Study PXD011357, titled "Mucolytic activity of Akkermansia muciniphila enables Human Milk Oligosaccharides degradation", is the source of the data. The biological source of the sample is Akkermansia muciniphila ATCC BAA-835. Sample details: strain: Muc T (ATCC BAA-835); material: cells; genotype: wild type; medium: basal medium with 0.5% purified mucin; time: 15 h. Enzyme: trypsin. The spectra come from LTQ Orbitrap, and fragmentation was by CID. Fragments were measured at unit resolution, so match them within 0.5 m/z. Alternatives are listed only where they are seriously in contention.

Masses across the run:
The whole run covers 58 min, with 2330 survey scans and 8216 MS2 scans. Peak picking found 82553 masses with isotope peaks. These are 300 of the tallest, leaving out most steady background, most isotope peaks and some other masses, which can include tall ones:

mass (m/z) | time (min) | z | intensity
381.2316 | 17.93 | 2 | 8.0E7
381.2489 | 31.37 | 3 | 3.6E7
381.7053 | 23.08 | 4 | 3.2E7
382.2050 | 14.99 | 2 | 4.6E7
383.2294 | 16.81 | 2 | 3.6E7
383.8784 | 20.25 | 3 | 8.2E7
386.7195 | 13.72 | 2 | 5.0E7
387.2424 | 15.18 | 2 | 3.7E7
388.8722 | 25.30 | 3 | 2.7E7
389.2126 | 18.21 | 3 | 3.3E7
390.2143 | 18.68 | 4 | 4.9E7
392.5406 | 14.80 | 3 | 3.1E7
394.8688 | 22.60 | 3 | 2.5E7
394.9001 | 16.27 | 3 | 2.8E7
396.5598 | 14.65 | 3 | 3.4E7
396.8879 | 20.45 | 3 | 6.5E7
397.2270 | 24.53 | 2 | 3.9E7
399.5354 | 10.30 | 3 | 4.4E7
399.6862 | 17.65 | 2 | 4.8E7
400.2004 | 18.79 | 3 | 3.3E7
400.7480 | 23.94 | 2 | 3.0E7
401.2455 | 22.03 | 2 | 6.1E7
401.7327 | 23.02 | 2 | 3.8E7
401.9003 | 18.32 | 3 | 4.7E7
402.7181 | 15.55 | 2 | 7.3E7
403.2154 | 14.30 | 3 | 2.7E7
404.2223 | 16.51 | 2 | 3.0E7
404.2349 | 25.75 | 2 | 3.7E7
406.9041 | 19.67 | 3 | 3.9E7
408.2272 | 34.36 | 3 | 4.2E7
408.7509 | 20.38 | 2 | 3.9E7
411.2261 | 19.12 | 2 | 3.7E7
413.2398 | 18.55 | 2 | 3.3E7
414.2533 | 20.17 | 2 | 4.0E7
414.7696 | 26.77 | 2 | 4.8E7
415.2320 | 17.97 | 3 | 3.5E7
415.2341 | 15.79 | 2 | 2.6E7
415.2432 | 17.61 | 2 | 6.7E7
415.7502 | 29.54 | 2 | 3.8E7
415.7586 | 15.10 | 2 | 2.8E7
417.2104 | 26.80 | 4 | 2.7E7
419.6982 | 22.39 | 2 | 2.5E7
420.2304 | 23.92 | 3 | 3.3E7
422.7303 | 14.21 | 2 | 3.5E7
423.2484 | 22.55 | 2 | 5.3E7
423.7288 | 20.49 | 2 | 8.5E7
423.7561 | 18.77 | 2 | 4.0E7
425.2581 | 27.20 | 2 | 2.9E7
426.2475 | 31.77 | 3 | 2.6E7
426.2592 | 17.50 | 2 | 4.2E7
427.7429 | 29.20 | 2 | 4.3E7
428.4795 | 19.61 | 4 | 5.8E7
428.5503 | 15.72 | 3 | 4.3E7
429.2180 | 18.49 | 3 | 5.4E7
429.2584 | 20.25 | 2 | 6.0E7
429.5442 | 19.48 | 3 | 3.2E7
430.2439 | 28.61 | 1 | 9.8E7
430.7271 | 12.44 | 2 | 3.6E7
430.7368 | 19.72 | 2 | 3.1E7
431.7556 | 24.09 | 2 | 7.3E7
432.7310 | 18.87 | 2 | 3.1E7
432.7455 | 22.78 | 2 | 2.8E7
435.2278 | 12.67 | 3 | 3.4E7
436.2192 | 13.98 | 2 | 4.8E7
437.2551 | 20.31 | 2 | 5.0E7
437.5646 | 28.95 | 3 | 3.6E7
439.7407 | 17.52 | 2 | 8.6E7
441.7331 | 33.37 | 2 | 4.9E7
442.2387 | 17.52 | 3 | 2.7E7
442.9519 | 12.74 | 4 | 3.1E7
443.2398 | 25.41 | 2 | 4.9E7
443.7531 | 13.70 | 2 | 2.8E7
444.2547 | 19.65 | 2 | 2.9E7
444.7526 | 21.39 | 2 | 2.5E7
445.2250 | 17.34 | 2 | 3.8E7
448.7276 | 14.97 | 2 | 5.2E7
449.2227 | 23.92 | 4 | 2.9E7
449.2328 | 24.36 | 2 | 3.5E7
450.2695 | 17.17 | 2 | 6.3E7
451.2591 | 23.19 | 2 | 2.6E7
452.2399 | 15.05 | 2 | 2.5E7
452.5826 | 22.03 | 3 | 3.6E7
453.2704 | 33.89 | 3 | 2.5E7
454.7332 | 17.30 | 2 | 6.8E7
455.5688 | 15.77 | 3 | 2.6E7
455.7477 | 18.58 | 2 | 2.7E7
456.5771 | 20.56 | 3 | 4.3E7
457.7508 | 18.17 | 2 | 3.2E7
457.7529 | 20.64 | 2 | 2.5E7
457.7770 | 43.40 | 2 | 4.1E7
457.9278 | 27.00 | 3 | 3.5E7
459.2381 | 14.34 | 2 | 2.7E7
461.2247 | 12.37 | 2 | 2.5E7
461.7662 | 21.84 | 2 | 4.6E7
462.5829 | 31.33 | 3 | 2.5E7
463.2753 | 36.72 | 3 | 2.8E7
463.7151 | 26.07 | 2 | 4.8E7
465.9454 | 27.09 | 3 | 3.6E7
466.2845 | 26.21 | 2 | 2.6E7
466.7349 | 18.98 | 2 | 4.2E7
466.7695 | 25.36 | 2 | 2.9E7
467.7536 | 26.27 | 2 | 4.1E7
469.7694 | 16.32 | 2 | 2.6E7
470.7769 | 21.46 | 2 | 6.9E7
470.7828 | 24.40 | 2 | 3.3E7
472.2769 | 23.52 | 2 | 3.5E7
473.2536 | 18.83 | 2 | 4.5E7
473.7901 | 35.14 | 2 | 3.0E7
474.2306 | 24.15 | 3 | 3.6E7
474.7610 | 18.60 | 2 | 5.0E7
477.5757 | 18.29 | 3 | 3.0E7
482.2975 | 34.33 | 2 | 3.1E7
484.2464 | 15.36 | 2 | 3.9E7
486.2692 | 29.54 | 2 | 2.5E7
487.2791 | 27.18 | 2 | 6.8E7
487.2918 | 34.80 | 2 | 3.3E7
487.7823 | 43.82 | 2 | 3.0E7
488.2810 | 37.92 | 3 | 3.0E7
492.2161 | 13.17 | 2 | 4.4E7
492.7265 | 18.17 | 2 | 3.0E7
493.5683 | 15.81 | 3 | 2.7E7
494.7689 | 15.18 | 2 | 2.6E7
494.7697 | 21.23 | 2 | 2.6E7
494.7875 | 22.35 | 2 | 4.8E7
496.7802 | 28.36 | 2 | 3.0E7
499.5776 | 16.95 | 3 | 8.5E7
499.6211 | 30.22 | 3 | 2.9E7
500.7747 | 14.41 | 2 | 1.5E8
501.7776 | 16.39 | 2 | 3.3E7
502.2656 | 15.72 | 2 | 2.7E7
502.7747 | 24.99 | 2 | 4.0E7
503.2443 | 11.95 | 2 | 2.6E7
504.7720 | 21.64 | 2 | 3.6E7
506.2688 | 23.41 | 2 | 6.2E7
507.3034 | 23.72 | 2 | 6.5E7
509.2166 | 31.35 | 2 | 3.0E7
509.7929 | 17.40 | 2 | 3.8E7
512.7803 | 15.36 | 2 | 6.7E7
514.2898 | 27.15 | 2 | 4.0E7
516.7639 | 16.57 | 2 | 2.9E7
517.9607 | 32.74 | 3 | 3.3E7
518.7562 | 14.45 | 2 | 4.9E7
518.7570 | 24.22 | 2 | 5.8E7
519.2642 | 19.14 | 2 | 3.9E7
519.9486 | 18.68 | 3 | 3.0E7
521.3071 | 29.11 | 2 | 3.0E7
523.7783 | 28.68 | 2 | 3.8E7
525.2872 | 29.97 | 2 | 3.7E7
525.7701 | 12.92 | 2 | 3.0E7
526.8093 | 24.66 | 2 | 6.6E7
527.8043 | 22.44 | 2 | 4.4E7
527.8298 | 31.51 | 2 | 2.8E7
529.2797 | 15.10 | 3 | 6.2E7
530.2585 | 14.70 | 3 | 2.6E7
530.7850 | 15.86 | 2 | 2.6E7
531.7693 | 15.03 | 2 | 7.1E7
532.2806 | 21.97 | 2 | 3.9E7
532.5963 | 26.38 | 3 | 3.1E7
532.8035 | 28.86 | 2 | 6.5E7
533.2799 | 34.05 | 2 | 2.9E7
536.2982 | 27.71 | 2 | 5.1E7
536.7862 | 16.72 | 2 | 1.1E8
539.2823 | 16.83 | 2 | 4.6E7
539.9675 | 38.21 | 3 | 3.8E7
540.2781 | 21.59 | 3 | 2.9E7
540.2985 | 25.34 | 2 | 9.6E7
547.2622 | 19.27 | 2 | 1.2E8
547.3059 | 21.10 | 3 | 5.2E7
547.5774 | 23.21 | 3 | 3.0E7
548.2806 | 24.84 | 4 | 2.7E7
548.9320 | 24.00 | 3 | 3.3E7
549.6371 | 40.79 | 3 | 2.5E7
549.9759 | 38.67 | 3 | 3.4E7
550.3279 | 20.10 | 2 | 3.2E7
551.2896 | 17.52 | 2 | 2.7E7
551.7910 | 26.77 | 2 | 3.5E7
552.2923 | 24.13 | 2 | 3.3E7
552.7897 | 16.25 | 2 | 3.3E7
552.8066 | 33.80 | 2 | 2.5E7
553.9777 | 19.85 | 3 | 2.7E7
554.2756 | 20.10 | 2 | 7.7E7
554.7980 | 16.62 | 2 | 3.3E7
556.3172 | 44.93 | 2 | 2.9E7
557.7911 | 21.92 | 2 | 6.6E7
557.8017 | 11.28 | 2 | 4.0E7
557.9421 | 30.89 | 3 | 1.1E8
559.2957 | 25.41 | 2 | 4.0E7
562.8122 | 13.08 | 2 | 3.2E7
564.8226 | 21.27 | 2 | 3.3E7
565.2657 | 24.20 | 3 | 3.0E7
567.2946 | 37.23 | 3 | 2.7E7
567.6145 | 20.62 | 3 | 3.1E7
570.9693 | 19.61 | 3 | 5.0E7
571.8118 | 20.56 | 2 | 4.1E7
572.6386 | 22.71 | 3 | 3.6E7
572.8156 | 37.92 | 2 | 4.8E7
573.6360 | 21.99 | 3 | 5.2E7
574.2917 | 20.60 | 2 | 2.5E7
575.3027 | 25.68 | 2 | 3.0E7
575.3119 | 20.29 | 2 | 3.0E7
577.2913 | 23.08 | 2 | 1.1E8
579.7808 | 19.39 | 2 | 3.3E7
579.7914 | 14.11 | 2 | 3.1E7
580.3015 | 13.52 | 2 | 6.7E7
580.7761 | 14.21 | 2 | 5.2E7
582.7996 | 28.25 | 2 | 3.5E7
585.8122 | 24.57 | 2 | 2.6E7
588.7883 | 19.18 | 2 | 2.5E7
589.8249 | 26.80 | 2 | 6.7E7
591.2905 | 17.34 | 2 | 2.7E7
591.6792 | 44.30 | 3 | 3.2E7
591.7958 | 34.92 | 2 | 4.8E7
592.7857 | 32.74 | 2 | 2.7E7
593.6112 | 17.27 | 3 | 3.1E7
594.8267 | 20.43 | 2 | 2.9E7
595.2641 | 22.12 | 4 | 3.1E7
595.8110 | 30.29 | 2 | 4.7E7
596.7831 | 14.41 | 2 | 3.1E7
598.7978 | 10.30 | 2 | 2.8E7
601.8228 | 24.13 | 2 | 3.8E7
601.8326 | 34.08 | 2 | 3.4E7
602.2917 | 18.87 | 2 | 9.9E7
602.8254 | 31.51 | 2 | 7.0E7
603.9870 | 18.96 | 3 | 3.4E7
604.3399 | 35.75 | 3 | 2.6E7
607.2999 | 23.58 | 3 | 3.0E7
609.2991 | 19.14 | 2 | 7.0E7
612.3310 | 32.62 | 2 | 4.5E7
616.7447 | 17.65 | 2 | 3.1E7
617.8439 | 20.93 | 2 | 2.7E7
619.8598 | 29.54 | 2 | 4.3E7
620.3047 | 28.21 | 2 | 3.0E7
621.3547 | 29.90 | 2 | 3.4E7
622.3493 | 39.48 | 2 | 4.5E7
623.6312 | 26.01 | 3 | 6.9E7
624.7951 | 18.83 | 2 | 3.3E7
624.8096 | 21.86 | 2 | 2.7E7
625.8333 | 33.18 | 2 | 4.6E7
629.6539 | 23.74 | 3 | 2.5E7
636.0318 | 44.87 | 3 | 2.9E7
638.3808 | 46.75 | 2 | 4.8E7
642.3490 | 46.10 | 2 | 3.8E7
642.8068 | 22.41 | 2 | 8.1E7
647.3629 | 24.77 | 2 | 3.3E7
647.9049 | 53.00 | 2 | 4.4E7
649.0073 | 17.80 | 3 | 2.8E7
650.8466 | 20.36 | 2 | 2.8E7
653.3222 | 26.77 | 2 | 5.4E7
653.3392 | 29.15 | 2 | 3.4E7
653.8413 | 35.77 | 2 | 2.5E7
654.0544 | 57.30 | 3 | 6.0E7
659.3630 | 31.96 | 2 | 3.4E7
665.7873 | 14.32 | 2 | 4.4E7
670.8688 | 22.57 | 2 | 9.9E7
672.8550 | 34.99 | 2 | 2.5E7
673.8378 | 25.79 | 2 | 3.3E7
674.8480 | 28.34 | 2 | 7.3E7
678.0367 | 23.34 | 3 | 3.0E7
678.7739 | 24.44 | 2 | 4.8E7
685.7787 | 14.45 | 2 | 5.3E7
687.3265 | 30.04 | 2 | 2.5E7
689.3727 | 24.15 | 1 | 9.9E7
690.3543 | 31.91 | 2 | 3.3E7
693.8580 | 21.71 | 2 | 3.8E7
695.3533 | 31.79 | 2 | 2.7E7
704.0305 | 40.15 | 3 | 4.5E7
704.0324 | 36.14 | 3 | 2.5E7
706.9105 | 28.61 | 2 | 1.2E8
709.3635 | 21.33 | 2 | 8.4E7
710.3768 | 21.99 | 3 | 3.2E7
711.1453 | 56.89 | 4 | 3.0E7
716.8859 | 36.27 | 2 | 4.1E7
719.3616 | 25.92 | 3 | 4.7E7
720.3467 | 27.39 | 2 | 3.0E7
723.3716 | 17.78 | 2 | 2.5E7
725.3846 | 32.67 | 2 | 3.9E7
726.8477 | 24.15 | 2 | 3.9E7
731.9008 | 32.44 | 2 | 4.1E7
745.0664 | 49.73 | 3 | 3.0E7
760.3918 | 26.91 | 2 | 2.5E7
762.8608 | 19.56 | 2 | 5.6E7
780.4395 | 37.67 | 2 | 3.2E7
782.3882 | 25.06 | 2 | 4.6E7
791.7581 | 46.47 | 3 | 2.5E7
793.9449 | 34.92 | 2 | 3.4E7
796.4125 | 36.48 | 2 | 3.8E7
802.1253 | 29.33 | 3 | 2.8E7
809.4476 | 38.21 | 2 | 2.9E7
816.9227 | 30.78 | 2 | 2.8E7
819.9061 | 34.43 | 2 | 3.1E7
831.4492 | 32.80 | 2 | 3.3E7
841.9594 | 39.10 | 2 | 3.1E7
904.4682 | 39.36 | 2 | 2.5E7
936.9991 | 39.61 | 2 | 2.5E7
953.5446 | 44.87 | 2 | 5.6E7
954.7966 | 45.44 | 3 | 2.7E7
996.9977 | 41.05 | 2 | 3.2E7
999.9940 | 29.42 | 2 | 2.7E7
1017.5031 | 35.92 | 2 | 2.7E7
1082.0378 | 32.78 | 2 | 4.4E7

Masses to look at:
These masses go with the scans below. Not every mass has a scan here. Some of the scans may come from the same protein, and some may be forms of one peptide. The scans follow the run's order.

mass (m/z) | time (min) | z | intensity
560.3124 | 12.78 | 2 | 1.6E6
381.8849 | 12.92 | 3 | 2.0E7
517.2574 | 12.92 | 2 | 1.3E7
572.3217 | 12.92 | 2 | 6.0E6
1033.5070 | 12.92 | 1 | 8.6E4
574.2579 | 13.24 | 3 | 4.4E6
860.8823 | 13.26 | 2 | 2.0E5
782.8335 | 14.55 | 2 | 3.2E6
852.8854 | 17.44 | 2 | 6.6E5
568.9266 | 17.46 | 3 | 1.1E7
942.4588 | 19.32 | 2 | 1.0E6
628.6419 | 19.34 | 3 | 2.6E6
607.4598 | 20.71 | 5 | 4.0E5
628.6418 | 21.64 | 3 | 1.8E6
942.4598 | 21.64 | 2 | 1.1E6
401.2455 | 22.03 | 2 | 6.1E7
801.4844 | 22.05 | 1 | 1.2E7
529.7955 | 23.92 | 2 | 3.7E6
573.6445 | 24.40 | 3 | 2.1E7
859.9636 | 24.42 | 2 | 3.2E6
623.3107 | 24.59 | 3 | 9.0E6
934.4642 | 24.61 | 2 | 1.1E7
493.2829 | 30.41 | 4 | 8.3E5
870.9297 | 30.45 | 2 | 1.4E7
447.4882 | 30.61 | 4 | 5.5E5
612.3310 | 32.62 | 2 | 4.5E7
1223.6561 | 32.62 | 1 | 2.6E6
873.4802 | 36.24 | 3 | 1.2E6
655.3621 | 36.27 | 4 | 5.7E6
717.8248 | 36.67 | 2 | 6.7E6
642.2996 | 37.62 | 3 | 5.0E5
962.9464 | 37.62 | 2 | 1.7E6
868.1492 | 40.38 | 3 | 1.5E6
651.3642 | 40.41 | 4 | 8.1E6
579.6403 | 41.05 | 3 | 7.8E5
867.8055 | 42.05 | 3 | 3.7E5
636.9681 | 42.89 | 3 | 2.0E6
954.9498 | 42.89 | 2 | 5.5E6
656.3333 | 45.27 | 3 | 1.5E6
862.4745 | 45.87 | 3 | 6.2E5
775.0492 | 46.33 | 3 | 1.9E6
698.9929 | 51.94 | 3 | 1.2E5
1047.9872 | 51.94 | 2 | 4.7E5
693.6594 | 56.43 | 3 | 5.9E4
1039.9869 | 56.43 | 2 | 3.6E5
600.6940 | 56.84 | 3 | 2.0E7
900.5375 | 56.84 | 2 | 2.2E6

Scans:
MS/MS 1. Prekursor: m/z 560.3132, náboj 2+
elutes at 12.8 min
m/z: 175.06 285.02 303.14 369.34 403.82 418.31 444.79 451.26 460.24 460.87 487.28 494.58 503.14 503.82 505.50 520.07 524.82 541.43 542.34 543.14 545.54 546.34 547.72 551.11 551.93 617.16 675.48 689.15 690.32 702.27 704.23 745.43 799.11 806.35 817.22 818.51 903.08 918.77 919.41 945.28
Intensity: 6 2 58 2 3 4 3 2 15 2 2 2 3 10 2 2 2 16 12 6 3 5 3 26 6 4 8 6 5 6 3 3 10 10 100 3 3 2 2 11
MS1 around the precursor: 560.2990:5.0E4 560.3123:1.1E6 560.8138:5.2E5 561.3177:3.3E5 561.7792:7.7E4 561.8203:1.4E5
Peak assignments:
175.06	y(1) +R
303.14	y(2) +K
418.31	y(3) +D
546.34	y(4) +K
675.48	y(5) +E
806.35	y(6) +M
403.82	y(6)²⁺
460.24	y(7)²⁺ +I
503.82	y(8)²⁺ +S
702.27	b(6)
817.22	b(7) +D
945.28	b(8) +K
285.02	y(2)-H2O
799.11	b(7)-H2O
551.11	parent-H2O²⁺
First choice: ISIMEKDKR
Match probability: 0.99
Protein: Polyribonucleotide nucleotidyltransferase (pnp, B2UNA9)

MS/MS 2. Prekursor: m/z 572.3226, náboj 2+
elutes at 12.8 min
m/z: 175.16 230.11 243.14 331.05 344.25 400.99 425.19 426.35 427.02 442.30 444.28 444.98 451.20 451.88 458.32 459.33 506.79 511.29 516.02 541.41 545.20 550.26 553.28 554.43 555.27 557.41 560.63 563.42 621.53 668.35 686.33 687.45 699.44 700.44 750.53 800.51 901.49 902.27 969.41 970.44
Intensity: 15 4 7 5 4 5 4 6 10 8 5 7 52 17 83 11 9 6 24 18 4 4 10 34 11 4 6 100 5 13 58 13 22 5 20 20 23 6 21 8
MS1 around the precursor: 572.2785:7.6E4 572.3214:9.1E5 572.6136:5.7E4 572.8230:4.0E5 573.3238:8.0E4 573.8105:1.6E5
Peak assignments:
175.16	y(1) +R
458.32	y(4) +PAD
699.44	y(6) +KI
800.51	y(7) +T
400.99	y(7)²⁺
901.49	y(8) +T
451.20	y(8)²⁺
516.02	y(9)²⁺ +E
243.14	b(2) +IE
686.33	b(6)
969.41	b(9) +PAD
553.28	y(5)-H2O
442.30	y(8)-H2O²⁺
506.79	y(9)-H2O²⁺
668.35	b(6)-H2O
563.42	parent-H2O²⁺
459.33	y(4) iso1
687.45	b(6) iso1
700.44	y(6) iso1
970.44	b(9) iso1
First choice: IETTKIPADR
Match probability: 0.99
Protein: Polyribonucleotide nucleotidyltransferase (pnp, B2UNA9)

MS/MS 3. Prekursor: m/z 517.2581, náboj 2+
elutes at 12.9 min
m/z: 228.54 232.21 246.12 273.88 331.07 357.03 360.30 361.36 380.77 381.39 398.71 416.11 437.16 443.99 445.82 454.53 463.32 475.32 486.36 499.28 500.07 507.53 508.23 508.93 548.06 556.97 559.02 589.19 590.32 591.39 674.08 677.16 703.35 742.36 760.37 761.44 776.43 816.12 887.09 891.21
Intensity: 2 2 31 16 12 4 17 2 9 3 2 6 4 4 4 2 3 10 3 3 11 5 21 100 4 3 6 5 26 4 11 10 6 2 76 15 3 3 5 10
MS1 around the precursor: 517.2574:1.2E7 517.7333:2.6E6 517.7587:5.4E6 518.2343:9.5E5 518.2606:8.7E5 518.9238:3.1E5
Peak assignments:
232.21	y(2) +GR
360.30	y(3) +K
475.32	y(4) +D
590.32	y(5) +D
703.35	y(6) +I
760.37	y(7) +G
380.77	y(7)²⁺
273.88	b(2) +C[+57.0215]I
331.07	b(3) +G
674.08	b(6) +IDD
742.36	y(7)-H2O
246.12	a(2)
416.11	a(4)
508.23	parent-H2O²⁺
361.36	y(3) iso1
591.39	y(5) iso1
761.44	y(7) iso1
First choice: C[+57.0215]IGIDDKGR
Match probability: 0.99
Protein: Polyribonucleotide nucleotidyltransferase (pnp, B2UNA9)

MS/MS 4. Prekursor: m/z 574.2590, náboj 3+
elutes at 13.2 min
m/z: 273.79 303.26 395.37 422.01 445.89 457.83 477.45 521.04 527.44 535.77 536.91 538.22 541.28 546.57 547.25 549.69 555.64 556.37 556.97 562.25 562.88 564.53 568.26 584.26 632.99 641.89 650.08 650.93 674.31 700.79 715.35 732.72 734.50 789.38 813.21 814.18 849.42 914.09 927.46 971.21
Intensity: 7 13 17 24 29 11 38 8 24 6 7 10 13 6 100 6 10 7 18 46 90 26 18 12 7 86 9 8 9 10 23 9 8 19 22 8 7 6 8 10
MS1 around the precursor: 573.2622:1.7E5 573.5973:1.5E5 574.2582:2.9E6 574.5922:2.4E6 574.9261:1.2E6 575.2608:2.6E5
Peak assignments:
303.26	y(2) +KR
546.57	y(4) +NE
273.79	y(4)²⁺
789.38	y(7) +GSV
395.37	y(7)²⁺
445.89	y(8)²⁺ +T
527.44	y(9)²⁺ +Y
584.26	y(10)²⁺ +N
641.89	y(11)²⁺ +D
477.45	y(12)³⁺ +M[+15.9949]
632.99	y(11)-H2O²⁺
813.21	b(6)-H2O
457.83	b(7)-H2O²⁺
700.79	b(12)-H2O²⁺
715.35	y(12)²⁺ or y(6)-NH3
568.26	parent-H2O³⁺
814.18	b(6)-H2O iso1
First choice: QYM[+15.9949]DNYTGSVNEKR
Match probability: 0.99
Protein: Polyribonucleotide nucleotidyltransferase (pnp, B2UNA9)

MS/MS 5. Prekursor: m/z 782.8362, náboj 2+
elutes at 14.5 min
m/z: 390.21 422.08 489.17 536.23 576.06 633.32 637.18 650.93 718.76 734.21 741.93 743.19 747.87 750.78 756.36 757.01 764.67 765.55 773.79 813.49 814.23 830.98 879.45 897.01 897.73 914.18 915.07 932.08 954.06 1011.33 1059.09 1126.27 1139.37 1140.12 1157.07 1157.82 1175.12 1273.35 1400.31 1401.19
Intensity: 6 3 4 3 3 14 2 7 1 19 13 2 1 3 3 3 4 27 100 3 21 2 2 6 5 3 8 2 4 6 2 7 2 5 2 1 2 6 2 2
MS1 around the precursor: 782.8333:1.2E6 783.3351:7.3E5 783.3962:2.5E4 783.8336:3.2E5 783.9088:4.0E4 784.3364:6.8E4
Peak assignments:
390.21	y(3) +NEK
489.17	y(4) +V
576.06	y(5) +S
633.32	y(6) +G
734.21	y(7) +T
1011.33	y(9) +NY
1126.27	y(10) +D
1273.35	y(11) +M[+15.9949]
637.18	y(11)²⁺
422.08	b(3)-NH3
536.23	b(4)-H2O
650.93	b(5)-NH3
814.23	b(6)-NH3
914.18	b(7)-H2O
915.07	b(7)-NH3
1059.09	b(9)-NH3
1400.31	b(12)-H2O
773.79	parent-H2O²⁺
1401.19	b(12)-H2O iso1
First choice: QYM[+15.9949]DNYTGSVNEK
Match probability: 0.99
Protein: Polyribonucleotide nucleotidyltransferase (pnp, B2UNA9)

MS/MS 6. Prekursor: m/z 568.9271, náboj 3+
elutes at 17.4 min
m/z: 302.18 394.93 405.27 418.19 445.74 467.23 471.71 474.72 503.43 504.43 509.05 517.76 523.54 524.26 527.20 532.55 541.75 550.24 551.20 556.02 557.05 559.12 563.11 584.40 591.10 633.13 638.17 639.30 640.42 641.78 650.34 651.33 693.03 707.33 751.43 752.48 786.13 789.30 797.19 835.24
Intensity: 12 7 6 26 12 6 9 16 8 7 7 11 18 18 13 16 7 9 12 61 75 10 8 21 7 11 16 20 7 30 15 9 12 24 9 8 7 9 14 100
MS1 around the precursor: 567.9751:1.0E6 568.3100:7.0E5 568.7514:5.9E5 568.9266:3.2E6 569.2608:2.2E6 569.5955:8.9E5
Compared with scan 4, this peptide measures about 16.00 Da lighter. Recurring here: scan 4's y(8)²⁺, y(9)²⁺, y(10)²⁺ and y(11)²⁺.
Peak assignments:
445.74	y(8)²⁺
527.20	y(9)²⁺ +Y
584.40	y(10)²⁺ +N
641.78	y(11)²⁺ +D
707.33	y(12)²⁺ +M
405.27	b(3)-H2O
797.19	b(6)-H2O
789.30	y(7) or y(13)²⁺
563.11	parent-H2O³⁺
First choice: QYMDNYTGSVNEKR
Match probability: 0.90
Protein: Polyribonucleotide nucleotidyltransferase (pnp, B2UNA9)

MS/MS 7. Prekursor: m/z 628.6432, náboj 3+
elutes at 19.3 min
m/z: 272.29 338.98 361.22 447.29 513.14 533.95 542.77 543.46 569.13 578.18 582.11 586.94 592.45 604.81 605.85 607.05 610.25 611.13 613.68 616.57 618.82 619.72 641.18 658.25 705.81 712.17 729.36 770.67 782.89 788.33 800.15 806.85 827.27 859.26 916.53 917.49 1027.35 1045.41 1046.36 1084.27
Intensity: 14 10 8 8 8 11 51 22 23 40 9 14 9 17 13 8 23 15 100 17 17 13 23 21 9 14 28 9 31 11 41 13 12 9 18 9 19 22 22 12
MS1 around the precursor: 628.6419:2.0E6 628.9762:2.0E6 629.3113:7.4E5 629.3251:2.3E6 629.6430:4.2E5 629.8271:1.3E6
Peak assignments:
272.29	y(2) +PR
788.33	y(7)
916.53	y(8) +Q
542.77	y(10)²⁺ +PA
578.18	y(11)²⁺ +A
613.68	y(12)²⁺ +A
770.67	y(15)²⁺ +EAI
827.27	y(16)²⁺ +N
658.25	b(6)
729.36	b(7) +A
800.15	b(8) +A
806.85	b(16)²⁺
641.18	y(6) or b(6)-NH3
917.49	y(8) iso1
First choice: VMNEAIAAPAQM[+15.9949]SPNAPR
Match probability: 0.99
Protein: Polyribonucleotide nucleotidyltransferase (pnp, B2UNA9)

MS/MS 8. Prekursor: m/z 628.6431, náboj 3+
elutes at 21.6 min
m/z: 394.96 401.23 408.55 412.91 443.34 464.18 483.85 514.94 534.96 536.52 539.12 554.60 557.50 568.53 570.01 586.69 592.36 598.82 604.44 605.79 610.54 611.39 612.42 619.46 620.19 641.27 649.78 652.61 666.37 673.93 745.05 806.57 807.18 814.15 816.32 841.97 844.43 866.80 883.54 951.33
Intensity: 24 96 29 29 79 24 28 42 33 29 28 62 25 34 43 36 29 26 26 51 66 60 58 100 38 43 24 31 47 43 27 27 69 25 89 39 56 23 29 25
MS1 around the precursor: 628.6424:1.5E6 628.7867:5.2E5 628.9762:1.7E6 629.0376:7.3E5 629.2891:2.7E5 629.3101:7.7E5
Peak assignments:
641.27	y(6)
534.96	y(10)²⁺
605.79	y(12)²⁺ +AA
816.32	b(8)
807.18	b(16)²⁺
483.85	b(10)-H2O²⁺
First choice: VM[+15.9949]NEAIAAPAQMSPNAPR
Match probability: 0.90
Protein: Polyribonucleotide nucleotidyltransferase (pnp, B2UNA9)

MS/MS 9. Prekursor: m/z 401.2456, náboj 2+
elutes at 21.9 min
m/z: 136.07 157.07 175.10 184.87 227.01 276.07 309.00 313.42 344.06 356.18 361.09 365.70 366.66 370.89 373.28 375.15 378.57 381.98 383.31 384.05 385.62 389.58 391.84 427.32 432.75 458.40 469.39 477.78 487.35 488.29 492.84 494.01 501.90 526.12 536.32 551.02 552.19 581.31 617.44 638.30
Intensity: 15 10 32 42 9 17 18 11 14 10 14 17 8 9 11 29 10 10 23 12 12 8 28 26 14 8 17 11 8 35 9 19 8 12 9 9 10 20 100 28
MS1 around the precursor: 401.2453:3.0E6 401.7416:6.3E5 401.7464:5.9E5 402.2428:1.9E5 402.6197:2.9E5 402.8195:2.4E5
Peak assignments:
175.10	y(1) +R
276.07	y(2) +T
375.15	y(3) +V
488.29	y(4) +L
617.44	y(5) +E
365.70	y(6)²⁺ +L
184.87	b(2) +AL
427.32	b(4) +EL
526.12	b(5) +V
157.07	a(2) or y(1)-H2O
First choice: ALELVTR
Match probability: 0.99
Protein: Polyribonucleotide nucleotidyltransferase (pnp, B2UNA9)

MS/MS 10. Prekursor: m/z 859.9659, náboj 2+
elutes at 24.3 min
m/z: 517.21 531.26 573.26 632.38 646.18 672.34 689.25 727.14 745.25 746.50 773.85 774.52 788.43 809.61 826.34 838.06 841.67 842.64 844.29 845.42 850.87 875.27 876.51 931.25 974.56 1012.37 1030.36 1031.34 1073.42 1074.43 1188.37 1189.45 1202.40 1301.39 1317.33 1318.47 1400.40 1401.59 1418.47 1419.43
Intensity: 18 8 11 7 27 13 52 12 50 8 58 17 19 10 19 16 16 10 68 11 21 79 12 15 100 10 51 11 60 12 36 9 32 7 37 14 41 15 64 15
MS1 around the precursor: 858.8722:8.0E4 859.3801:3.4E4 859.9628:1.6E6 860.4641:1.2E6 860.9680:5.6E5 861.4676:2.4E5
Peak assignments:
517.21	y(5)
632.38	y(6) +D
689.25	y(7) +G
788.43	y(8) +V
875.27	y(9) +S
974.56	y(10) +V
1073.42	y(11) +V
1188.37	y(12) +D
1317.33	y(13) +E
1418.47	y(14) +T
773.85	y(15)²⁺ +K
809.61	y(16)²⁺ +A
531.26	b(5)
646.18	b(6) +D
745.25	b(7) +V
844.29	b(8) +V
931.25	b(9) +S
1030.36	b(10) +V
1202.40	b(12) +GD
1301.39	b(13) +V
727.14	b(7)-H2O
826.34	b(8)-H2O
1012.37	b(10)-H2O
850.87	parent-H2O²⁺
845.42	b(8) iso1
1031.34	b(10) iso1
1074.43	y(11) iso1
1189.45	y(12) iso1
1318.47	y(13) iso1
1419.43	y(14) iso1
First choice: TAKTEDVVSVGDVVTAK
Match probability: 0.99
Protein: Polyribonucleotide nucleotidyltransferase (pnp, B2UNA9)

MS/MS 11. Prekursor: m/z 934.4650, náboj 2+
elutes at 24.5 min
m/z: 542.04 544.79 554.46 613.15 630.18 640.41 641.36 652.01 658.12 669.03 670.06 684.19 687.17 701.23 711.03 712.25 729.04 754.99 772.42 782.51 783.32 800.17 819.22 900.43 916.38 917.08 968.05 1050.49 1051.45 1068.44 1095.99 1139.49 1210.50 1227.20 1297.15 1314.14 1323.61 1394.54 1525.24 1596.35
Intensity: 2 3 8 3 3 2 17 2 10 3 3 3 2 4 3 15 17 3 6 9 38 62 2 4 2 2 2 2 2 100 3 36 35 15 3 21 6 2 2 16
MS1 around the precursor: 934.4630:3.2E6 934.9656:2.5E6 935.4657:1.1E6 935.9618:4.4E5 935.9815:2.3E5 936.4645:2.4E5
Relative to scan 7, the neutral mass is about 15.99 Da lighter. Recurring here: that scan's b(6), b(7) and b(8). Moved by the same mass: that scan's y(8) to 900.43.
Peak assignments:
554.46	y(5)
641.36	y(6) +S
900.43	y(8) +QM
1068.44	y(10) +PA
1139.49	y(11) +A
1210.50	y(12) +A
1323.61	y(13) +I
658.12	b(6)
729.04	b(7) +A
800.17	b(8) +A
1227.20	b(12)
1050.49	y(10)-H2O
640.41	b(6)-H2O
712.25	b(7)-NH3
782.51	b(8)-H2O
783.32	b(8)-NH3
630.18	a(6)
701.23	a(7)
First choice: VMNEAIAAPAQMSPNAPR
Match probability: 0.99
Protein: Polyribonucleotide nucleotidyltransferase (pnp, B2UNA9)

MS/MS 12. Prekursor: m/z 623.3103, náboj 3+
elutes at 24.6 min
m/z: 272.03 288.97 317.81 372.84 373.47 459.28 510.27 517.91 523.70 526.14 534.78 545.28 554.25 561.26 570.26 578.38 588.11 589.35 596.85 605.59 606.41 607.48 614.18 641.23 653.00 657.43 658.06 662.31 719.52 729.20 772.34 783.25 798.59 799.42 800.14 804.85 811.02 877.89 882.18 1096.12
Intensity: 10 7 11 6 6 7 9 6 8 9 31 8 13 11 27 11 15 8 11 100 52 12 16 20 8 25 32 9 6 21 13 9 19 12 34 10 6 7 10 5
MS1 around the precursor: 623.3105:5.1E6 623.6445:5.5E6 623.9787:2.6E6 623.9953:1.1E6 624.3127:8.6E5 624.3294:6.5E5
The same neutral mass as scan 11, in a different charge state and at about the same time. The peaks in common include that scan's b(7), b(8), y(5) and y(6).
Peak assignments:
272.03	y(2) +PR
554.25	y(5) +PNA
641.23	y(6) +S
772.34	y(7) +M
534.78	y(10)²⁺ +PAQ
570.26	y(11)²⁺ +A
605.59	y(12)²⁺ +A
662.31	y(13)²⁺ +I
545.28	b(5)
729.20	b(7) +IA
800.14	b(8) +A
614.18	b(12)²⁺
798.59	b(16)²⁺
561.26	y(11)-H2O²⁺
596.85	y(12)-H2O²⁺
783.25	b(8)-NH3
658.06	b(6) or b(13)²⁺
First choice: VMNEAIAAPAQMSPNAPR
Match probability: 0.90
Protein: Polyribonucleotide nucleotidyltransferase (pnp, B2UNA9)

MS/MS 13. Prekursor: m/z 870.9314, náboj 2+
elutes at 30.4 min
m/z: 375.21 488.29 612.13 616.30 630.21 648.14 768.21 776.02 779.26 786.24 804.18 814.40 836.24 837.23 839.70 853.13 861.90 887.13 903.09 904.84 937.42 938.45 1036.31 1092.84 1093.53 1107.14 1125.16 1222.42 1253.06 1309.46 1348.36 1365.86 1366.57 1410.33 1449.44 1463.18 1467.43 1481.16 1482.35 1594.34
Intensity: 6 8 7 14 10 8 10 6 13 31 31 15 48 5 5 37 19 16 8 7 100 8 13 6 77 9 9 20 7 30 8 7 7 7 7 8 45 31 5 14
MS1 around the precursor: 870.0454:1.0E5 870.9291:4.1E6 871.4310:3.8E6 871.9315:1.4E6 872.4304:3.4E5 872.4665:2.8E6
Peak assignments:
375.21	y(3) +DLK
488.29	y(4) +L
616.30	y(5) +Q
779.26	y(6) +Y
836.24	y(7) +G
937.42	y(8) +T
1036.31	y(9) +V
1093.53	y(10) +G
1222.42	y(11) +E
612.13	y(11)²⁺
1309.46	y(12) +S
1410.33	y(13) +T
1467.43	y(14) +G
814.40	y(15)²⁺ +C[+57.0215]
648.14	b(6)
804.18	b(8) +GV
1125.16	b(11) +TGY
1366.57	b(13) +QL
1594.34	b(15) +DL
1449.44	y(14)-H2O
630.21	b(6)-H2O
786.24	b(8)-H2O
887.13	b(9)-H2O
1107.14	b(11)-H2O
1348.36	b(13)-H2O
776.02	a(8)
861.90	parent-H2O²⁺
837.23	y(7) iso1
938.45	y(8) iso1
First choice: LC[+57.0215]GTSEGVTGYQLDLK
Match probability: 0.99
Protein: Polyribonucleotide nucleotidyltransferase (pnp, B2UNA9)

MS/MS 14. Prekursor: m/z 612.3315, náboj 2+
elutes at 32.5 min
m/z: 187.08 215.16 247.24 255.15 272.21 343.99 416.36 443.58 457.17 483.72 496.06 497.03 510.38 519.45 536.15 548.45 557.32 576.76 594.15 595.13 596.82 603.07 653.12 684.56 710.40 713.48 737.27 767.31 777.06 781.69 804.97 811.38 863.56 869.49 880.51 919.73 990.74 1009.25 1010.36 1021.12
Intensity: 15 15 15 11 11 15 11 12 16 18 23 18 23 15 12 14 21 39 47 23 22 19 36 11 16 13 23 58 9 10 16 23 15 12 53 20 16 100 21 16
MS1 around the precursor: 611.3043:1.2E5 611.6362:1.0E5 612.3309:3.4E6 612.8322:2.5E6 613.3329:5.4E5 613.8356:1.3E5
Peak assignments:
710.40	y(6)
767.31	y(7) +G
880.51	y(8) +I
1009.25	y(9) +E
215.16	b(2) +TI
343.99	b(3) +E
457.17	b(4) +I
863.56	y(8)-NH3
187.08	a(2) or y(2)-NH3
1010.36	y(9) iso1
First choice: TIEIGELYTGK
Match probability: 0.99
Protein: Polyribonucleotide nucleotidyltransferase (pnp, B2UNA9)

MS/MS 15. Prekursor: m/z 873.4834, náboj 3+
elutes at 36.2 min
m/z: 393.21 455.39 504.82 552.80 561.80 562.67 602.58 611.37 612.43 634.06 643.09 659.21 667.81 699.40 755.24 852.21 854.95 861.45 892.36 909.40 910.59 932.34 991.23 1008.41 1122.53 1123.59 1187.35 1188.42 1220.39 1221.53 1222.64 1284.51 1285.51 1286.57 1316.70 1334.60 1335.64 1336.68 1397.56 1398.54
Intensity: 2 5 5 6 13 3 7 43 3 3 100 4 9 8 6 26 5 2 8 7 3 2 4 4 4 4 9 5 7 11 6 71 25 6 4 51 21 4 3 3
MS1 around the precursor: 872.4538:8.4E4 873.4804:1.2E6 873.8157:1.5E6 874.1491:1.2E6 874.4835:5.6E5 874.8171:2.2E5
Peak assignments:
393.21	y(3) +FAR
755.24	y(7)
892.36	y(8) +H
991.23	y(9) +V
1284.51	y(12) +PPV
643.09	y(12)²⁺
1397.56	y(13) +L
699.40	y(13)²⁺
909.40	b(8)
455.39	b(8)²⁺
1008.41	b(9) +V
504.82	b(9)²⁺
1122.53	b(10) +N
561.80	b(10)²⁺
1221.53	b(11) +V
1334.60	b(12) +L
667.81	b(12)²⁺
932.34	b(17)²⁺
1316.70	b(12)-H2O
611.37	y(5) or b(11)²⁺
1187.35	y(11) or b(22)²⁺
910.59	b(8) iso1
1285.51	y(12) iso1
1335.64	b(12) iso1
1398.54	y(13) iso1
First choice: QLRPLTAEVNVLPPVVHGSAM[+15.9949]FAR
Match probability: 0.99
Protein: Polyribonucleotide nucleotidyltransferase (pnp, B2UNA9)

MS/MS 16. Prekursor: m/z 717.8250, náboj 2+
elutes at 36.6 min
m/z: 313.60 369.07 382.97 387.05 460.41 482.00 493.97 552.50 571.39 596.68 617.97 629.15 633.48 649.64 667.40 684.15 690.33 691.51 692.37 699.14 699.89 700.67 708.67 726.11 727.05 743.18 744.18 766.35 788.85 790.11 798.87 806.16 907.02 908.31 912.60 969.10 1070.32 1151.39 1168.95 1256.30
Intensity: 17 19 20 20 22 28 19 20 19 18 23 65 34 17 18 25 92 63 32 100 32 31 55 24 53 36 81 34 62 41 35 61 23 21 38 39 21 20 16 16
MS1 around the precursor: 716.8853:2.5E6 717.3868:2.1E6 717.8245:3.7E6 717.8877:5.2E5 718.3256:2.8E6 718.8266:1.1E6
Peak assignments: no assignments
First choice: not identified

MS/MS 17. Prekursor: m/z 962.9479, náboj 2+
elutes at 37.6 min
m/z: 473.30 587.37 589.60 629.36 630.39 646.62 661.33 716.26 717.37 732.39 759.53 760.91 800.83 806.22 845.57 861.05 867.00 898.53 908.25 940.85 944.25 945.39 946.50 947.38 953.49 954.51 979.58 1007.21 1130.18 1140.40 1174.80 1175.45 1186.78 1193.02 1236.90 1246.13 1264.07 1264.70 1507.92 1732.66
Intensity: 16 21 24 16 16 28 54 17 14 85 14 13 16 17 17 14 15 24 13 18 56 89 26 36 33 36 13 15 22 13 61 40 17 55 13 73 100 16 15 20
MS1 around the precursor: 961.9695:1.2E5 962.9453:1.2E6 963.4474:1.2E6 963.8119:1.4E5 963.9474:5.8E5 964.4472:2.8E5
Peak assignments:
661.33	y(5)
732.39	y(6) +A
845.57	y(7) +L
946.50	y(8) +T
979.58	b(9)
1264.70	b(12) +TLA
861.05	y(15)-H2O²⁺
953.49	parent-H2O²⁺
First choice: GETM[+15.9949]SLC[+57.0215]LATLAPMEER
Match probability: 0.90
Protein: Polyribonucleotide nucleotidyltransferase (pnp, B2UNA9)

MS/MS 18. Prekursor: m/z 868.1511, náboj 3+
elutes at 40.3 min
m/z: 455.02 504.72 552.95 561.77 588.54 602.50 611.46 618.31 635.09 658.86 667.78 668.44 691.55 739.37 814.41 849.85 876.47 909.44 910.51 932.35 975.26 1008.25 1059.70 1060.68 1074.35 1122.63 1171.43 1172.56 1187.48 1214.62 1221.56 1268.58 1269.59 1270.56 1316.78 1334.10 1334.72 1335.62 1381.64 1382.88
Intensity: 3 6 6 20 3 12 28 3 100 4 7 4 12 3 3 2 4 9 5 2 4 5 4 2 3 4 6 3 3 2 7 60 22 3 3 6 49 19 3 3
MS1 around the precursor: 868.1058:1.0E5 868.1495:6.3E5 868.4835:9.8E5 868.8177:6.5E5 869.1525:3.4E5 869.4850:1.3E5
Relative to scan 15, the neutral mass is about 16.00 Da lighter. The peaks in common include that scan's b(8), b(9)²⁺, b(10), b(10)²⁺, b(11), b(12) and b(12)²⁺. Shifted by that mass, divided by the ion's charge: scan 15's y(7) to 739.37, y(8) to 876.47, y(9) to 975.26, y(12) to 1268.58, y(12)²⁺ to 635.09.
Peak assignments:
739.37	y(7)
876.47	y(8) +H
975.26	y(9) +V
1074.35	y(10) +V
1171.43	y(11) +P
1268.58	y(12) +P
635.09	y(12)²⁺
1381.64	y(13) +L
691.55	y(13)²⁺
909.44	b(8)
504.72	b(9)²⁺ +V
1122.63	b(10) +N
561.77	b(10)²⁺
1221.56	b(11) +V
611.46	b(11)²⁺
1334.72	b(12) +L
667.78	b(12)²⁺
814.41	b(15)²⁺ +PPV
1214.62	b(23)²⁺
1316.78	b(12)-H2O
658.86	b(12)-H2O²⁺
602.50	y(17)-H2O³⁺ or b(11)-H2O²⁺
910.51	b(8) iso1
1172.56	y(11) iso1
1269.59	y(12) iso1
1335.62	b(12) iso1
First choice: QLRPLTAEVNVLPPVVHGSAMFAR
Match probability: 0.90
Protein: Polyribonucleotide nucleotidyltransferase (pnp, B2UNA9)

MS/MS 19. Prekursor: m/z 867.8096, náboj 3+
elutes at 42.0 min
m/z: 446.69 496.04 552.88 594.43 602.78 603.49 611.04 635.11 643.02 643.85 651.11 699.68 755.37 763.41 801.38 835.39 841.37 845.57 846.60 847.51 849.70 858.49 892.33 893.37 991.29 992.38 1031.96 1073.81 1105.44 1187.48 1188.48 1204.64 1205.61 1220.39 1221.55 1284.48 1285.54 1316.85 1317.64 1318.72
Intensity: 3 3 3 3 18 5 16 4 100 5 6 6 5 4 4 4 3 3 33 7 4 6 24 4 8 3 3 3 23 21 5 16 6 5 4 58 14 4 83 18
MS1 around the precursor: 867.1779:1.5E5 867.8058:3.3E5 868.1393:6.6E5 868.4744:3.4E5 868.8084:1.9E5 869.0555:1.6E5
Compared with scan 15, the neutral mass is about 17.02 Da lighter. Recurring here: scan 15's y(9), y(12) and y(12)²⁺. Shifted by that mass: scan 15's b(10) to 1105.44, b(11) to 1204.64, b(12) to 1317.64.
Peak assignments:
611.04	y(5)
991.29	y(9)
1187.48	y(11) +PV
1284.48	y(12) +P
643.02	y(12)²⁺
763.41	b(7)
1105.44	b(10) +EVN
1204.64	b(11) +V
602.78	b(11)²⁺
1317.64	b(12) +L
1031.96	b(20)²⁺
846.60	b(16)-H2O²⁺ or y(16)-H2O²⁺
892.33	b(8) or y(8)
992.38	y(9) iso1
1188.48	y(11) iso1
1205.61	b(11) iso1
1285.54	y(12) iso1
1318.72	b(12) iso1
First choice: [-17.0265]-QLRPLTAEVNVLPPVVHGSAM[+15.9949]FAR
Match probability: 0.90
Protein: Polyribonucleotide nucleotidyltransferase (pnp, B2UNA9)

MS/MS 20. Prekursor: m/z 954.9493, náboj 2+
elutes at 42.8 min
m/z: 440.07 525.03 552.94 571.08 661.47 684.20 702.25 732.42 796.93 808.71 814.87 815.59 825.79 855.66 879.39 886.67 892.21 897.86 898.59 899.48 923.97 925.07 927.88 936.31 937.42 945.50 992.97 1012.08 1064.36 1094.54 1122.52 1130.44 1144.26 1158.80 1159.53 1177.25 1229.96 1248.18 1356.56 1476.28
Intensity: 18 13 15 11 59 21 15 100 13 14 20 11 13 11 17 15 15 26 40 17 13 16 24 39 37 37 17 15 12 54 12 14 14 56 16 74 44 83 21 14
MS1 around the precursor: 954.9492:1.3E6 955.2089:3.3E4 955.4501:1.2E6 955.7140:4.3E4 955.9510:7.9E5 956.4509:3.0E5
Peak assignments:
661.47	y(5)
732.42	y(6) +A
1130.44	y(10)
702.25	y(12)²⁺ +LC[+57.0215]
892.21	b(8)
1064.36	b(10) +AT
1177.25	b(11) +L
1159.53	b(11)-H2O
945.50	parent-H2O²⁺
First choice: GETMSLC[+57.0215]LATLAPMEER
Match probability: 0.90
Protein: Polyribonucleotide nucleotidyltransferase (pnp, B2UNA9)

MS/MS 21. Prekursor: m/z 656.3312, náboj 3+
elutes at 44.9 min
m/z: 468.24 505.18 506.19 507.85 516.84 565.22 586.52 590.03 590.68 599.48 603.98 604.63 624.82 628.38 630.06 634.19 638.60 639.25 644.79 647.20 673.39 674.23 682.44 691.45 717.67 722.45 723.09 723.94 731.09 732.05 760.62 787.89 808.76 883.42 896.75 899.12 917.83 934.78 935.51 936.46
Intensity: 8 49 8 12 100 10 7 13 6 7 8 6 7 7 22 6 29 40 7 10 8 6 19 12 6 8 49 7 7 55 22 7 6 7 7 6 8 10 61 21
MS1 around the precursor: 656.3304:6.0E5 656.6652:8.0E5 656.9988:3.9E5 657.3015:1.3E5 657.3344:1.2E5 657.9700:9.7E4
Peak assignments:
505.18	y(5)
691.45	y(7) +SV
647.20	y(12)²⁺
565.22	b(9)²⁺
639.25	b(10)²⁺ +F
682.44	b(11)²⁺ +S
732.05	b(12)²⁺ +V
760.62	b(13)²⁺ +G
630.06	b(10)-H2O²⁺
723.09	b(12)-H2O²⁺
507.85	b(8)-H2O²⁺ or y(10)-H2O²⁺
516.84	y(10)²⁺ or b(8)²⁺
935.51	y(9) or b(7)
506.19	y(5) iso1
First choice: FILHYNFPPFSVGDTGR
Match probability: 0.99
Protein: Polyribonucleotide nucleotidyltransferase (pnp, B2UNA9)

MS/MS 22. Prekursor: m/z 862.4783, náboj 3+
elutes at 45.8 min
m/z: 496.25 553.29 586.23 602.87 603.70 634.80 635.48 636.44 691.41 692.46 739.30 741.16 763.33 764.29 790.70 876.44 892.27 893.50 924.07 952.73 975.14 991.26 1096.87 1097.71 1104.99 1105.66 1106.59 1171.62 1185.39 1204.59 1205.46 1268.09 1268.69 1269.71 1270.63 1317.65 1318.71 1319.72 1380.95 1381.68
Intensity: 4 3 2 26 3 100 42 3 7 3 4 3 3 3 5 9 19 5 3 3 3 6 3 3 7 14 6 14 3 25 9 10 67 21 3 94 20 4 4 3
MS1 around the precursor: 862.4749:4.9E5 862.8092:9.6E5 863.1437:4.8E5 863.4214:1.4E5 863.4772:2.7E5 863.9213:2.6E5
Relative to scan 19, the neutral mass is about 15.99 Da lighter. The peaks in common include scan 19's b(7), b(10), b(11), b(11)²⁺ and b(12). Shifted by that mass, divided by the ion's charge: scan 19's y(11) to 1171.62, y(12) to 1268.69, y(12)²⁺ to 634.80.
Peak assignments:
739.30	y(7)
876.44	y(8) +H
1171.62	y(11) +PVV
586.23	y(11)²⁺
1268.69	y(12) +P
634.80	y(12)²⁺
1381.68	y(13) +L
691.41	y(13)²⁺
741.16	y(14)²⁺ +V
763.33	b(7)
892.27	b(8) +E
496.25	b(9)²⁺ +V
1105.66	b(10) +N
553.29	b(10)²⁺
1204.59	b(11) +V
602.87	b(11)²⁺
1317.65	b(12) +L
924.07	b(17)²⁺
952.73	b(18)²⁺ +G
1106.59	b(10) iso1
1205.46	b(11) iso1
1269.71	y(12) iso1
1318.71	b(12) iso1
First choice: [-17.0265]-QLRPLTAEVNVLPPVVHGSAMFAR
Match probability: 0.99
Protein: Polyribonucleotide nucleotidyltransferase (pnp, B2UNA9)

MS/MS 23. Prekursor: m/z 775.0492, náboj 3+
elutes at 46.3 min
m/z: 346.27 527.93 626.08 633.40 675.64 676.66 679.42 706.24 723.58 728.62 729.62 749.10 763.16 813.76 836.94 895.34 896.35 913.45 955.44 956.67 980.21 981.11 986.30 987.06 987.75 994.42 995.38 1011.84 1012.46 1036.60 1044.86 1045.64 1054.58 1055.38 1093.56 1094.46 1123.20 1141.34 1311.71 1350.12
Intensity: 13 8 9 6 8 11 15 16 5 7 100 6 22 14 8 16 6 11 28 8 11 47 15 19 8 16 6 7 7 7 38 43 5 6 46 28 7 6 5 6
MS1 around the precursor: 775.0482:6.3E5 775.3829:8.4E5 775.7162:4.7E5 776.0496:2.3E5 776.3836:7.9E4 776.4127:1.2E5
Peak assignments:
679.42	y(5)
955.44	y(7) +FE
1054.58	y(8) +V
527.93	y(8)²⁺
1311.71	y(10) +EQ
706.24	y(11)²⁺ +V
763.16	y(12)²⁺ +D
836.94	y(13)²⁺ +F
1044.86	y(17)²⁺
1093.56	y(18)²⁺ +P
729.62	y(18)³⁺
913.45	b(8)
1012.46	b(9) +V
1141.34	b(10) +E
346.27	b(3)-H2O
633.40	b(6)-H2O
994.42	b(9)-H2O
813.76	b(14)-H2O²⁺
895.34	b(8)-H2O or b(15)-H2O²⁺
995.38	b(9)-H2O iso1
First choice: HPEATDFDVEQVFEYIQKK
Match probability: 0.99
Protein: Polyribonucleotide nucleotidyltransferase (pnp, B2UNA9)

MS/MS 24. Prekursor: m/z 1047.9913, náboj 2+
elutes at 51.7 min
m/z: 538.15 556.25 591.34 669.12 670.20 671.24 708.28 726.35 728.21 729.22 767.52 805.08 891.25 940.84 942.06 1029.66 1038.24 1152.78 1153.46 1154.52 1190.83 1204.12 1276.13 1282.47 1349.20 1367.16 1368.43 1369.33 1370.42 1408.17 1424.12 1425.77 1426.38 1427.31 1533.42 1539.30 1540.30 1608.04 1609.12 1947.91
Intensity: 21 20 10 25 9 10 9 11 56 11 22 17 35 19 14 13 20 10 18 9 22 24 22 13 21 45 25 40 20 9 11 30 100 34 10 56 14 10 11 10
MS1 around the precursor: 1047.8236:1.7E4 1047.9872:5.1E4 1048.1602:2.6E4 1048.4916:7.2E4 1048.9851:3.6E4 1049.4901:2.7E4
Peak assignments:
671.24	y(5)
728.21	y(6) +G
891.25	y(7) +Y
1038.24	y(8) +F
1153.46	y(9) +D
1282.47	y(10) +E
1369.33	y(11) +S
1426.38	y(12) +G
1539.30	y(13) +I
940.84	y(16)²⁺ +LDI
669.12	b(6)
726.35	b(7) +G
708.28	b(7)-H2O
538.15	b(5)-H2O or y(4)-H2O
556.25	b(5) or y(4)
670.20	b(6) iso1
729.22	y(6) iso1
1154.52	y(9) iso1
1370.42	y(11) iso1
1427.31	y(12) iso1
1540.30	y(13) iso1
First choice: TLLDIIGSEDFYGDM[+15.9949]DFK
Match probability: 0.90
Protein: Polyribonucleotide nucleotidyltransferase (pnp, B2UNA9)

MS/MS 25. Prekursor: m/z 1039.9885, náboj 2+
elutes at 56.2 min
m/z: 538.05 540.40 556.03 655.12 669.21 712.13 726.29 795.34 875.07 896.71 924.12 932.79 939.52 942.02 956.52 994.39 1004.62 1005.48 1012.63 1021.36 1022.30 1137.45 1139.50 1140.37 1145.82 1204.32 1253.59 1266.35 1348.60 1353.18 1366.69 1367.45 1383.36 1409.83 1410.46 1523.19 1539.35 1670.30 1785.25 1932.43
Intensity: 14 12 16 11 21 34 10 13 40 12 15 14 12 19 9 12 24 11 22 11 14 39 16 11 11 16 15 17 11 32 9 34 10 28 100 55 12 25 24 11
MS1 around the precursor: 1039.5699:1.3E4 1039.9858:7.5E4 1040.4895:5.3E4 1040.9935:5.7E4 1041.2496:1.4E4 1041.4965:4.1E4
Against scan 24, the neutral mass is about 16.01 Da lighter. Recurring here: scan 24's b(6) and b(7). Moved by the same mass: scan 24's y(5) to 655.12, y(6) to 712.13, y(7) to 875.07, y(8) to 1022.30, y(9) to 1137.45.
Peak assignments:
655.12	y(5)
712.13	y(6) +G
875.07	y(7) +Y
1022.30	y(8) +F
1137.45	y(9) +D
1266.35	y(10) +E
1353.18	y(11) +S
1410.46	y(12) +G
1523.19	y(13) +I
932.79	y(16)²⁺ +LDI
556.03	b(5)
669.21	b(6) +I
726.29	b(7) +G
942.02	b(9) +SE
1204.32	b(11) +DF
1367.45	b(12) +Y
1539.35	b(14) +GD
1670.30	b(15) +M
1932.43	b(17) +DF
538.05	b(5)-H2O
795.34	b(8)-H2O
First choice: TLLDIIGSEDFYGDMDFK
Match probability: 0.99
Protein: Polyribonucleotide nucleotidyltransferase (pnp, B2UNA9)

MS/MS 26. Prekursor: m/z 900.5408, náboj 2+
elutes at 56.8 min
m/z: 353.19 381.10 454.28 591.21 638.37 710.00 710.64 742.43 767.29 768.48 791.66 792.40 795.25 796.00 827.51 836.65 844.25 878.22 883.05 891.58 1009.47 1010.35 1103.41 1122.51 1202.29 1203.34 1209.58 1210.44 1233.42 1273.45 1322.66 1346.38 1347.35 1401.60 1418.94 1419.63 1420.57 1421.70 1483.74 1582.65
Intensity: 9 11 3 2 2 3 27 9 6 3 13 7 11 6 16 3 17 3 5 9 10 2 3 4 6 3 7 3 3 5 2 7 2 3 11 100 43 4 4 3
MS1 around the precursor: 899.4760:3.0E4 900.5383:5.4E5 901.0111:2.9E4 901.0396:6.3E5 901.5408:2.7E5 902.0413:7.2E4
Peak assignments:
454.28	y(4)
638.37	y(6) +AI
767.29	y(7) +E
1009.47	y(9) +LE
1122.51	y(10) +I
1209.58	y(11) +S
1322.66	y(12) +L
1419.63	y(13) +P
710.64	y(13)²⁺
795.25	y(15)²⁺ +GI
844.25	y(16)²⁺ +P
381.10	b(4)
591.21	b(6) +PL
1483.74	b(14)
742.43	b(14)²⁺
1582.65	b(15) +V
827.51	b(16)²⁺ +A
878.22	y(8)-H2O
1401.60	y(13)-H2O
353.19	a(4)
891.58	parent-H2O²⁺
768.48	y(7) iso1
1010.35	y(9) iso1
1210.44	y(11) iso1
1420.57	y(13) iso1
First choice: LPGIPLSILEEAIHVAK
Match probability: 0.99
Protein: Polyribonucleotide nucleotidyltransferase (pnp, B2UNA9)

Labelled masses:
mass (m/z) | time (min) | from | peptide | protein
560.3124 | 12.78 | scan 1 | ISIMEKDKR | pnp
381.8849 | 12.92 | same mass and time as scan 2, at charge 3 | IETTKIPADR | pnp
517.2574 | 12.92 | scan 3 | C[+57.0215]IGIDDKGR | pnp
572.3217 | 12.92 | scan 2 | IETTKIPADR | pnp
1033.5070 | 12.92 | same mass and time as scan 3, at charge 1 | C[+57.0215]IGIDDKGR | pnp
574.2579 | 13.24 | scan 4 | QYM[+15.9949]DNYTGSVNEKR | pnp
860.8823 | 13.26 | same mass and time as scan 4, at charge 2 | QYM[+15.9949]DNYTGSVNEKR | pnp
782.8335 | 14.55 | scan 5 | QYM[+15.9949]DNYTGSVNEK | pnp
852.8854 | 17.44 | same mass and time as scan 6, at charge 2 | QYMDNYTGSVNEKR | pnp
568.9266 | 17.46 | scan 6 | QYMDNYTGSVNEKR | pnp
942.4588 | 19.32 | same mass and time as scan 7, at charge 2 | VMNEAIAAPAQM[+15.9949]SPNAPR | pnp
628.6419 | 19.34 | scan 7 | VMNEAIAAPAQM[+15.9949]SPNAPR | pnp
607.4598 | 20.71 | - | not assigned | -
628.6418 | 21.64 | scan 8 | VM[+15.9949]NEAIAAPAQMSPNAPR | pnp
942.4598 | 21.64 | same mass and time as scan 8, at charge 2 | VM[+15.9949]NEAIAAPAQMSPNAPR | pnp
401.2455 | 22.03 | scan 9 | ALELVTR | pnp
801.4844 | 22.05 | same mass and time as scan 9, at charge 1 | ALELVTR | pnp
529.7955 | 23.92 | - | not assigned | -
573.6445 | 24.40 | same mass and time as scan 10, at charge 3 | TAKTEDVVSVGDVVTAK | pnp
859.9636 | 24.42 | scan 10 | TAKTEDVVSVGDVVTAK | pnp
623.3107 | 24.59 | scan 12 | VMNEAIAAPAQMSPNAPR | pnp
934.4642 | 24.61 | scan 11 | VMNEAIAAPAQMSPNAPR | pnp
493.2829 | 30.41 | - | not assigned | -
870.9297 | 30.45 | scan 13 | LC[+57.0215]GTSEGVTGYQLDLK | pnp
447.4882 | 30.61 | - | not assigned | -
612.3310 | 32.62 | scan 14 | TIEIGELYTGK | pnp
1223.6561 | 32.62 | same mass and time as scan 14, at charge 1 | TIEIGELYTGK | pnp
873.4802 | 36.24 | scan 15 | QLRPLTAEVNVLPPVVHGSAM[+15.9949]FAR | pnp
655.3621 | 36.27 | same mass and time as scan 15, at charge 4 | QLRPLTAEVNVLPPVVHGSAM[+15.9949]FAR | pnp
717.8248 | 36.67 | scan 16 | not assigned | -
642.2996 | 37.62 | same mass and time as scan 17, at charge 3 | GETM[+15.9949]SLC[+57.0215]LATLAPMEER | pnp
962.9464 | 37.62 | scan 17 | GETM[+15.9949]SLC[+57.0215]LATLAPMEER | pnp
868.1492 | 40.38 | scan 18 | QLRPLTAEVNVLPPVVHGSAMFAR | pnp
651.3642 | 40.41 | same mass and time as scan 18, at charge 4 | QLRPLTAEVNVLPPVVHGSAMFAR | pnp
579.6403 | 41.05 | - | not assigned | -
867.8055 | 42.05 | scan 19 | [-17.0265]-QLRPLTAEVNVLPPVVHGSAM[+15.9949]FAR | pnp
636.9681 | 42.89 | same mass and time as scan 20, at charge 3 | GETMSLC[+57.0215]LATLAPMEER | pnp
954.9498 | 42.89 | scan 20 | GETMSLC[+57.0215]LATLAPMEER | pnp
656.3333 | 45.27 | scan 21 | FILHYNFPPFSVGDTGR | pnp
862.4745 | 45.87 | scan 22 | [-17.0265]-QLRPLTAEVNVLPPVVHGSAMFAR | pnp
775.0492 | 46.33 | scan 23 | HPEATDFDVEQVFEYIQKK | pnp
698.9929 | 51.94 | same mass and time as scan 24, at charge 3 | TLLDIIGSEDFYGDM[+15.9949]DFK | pnp
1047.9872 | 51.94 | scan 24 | TLLDIIGSEDFYGDM[+15.9949]DFK | pnp
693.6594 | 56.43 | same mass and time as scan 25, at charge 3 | TLLDIIGSEDFYGDMDFK | pnp
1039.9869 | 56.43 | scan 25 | TLLDIIGSEDFYGDMDFK | pnp
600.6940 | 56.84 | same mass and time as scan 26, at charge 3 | LPGIPLSILEEAIHVAK | pnp
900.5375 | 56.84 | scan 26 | LPGIPLSILEEAIHVAK | pnp

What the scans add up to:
- Scans 1, 2, 3, 4, 5, 6, 7, 8, 9, 10, 11, 12, 13, 14, 15, 17, 18, 19, 20, 21, 22, 23, 24, 25 and 26: 16 peptides of Polyribonucleotide nucleotidyltransferase (pnp, B2UNA9). These scans cover residues 284-302, 306-314, 322-393, 484-534, 543-570, 614-620, 624-634 and 665-690 of its 714 residues.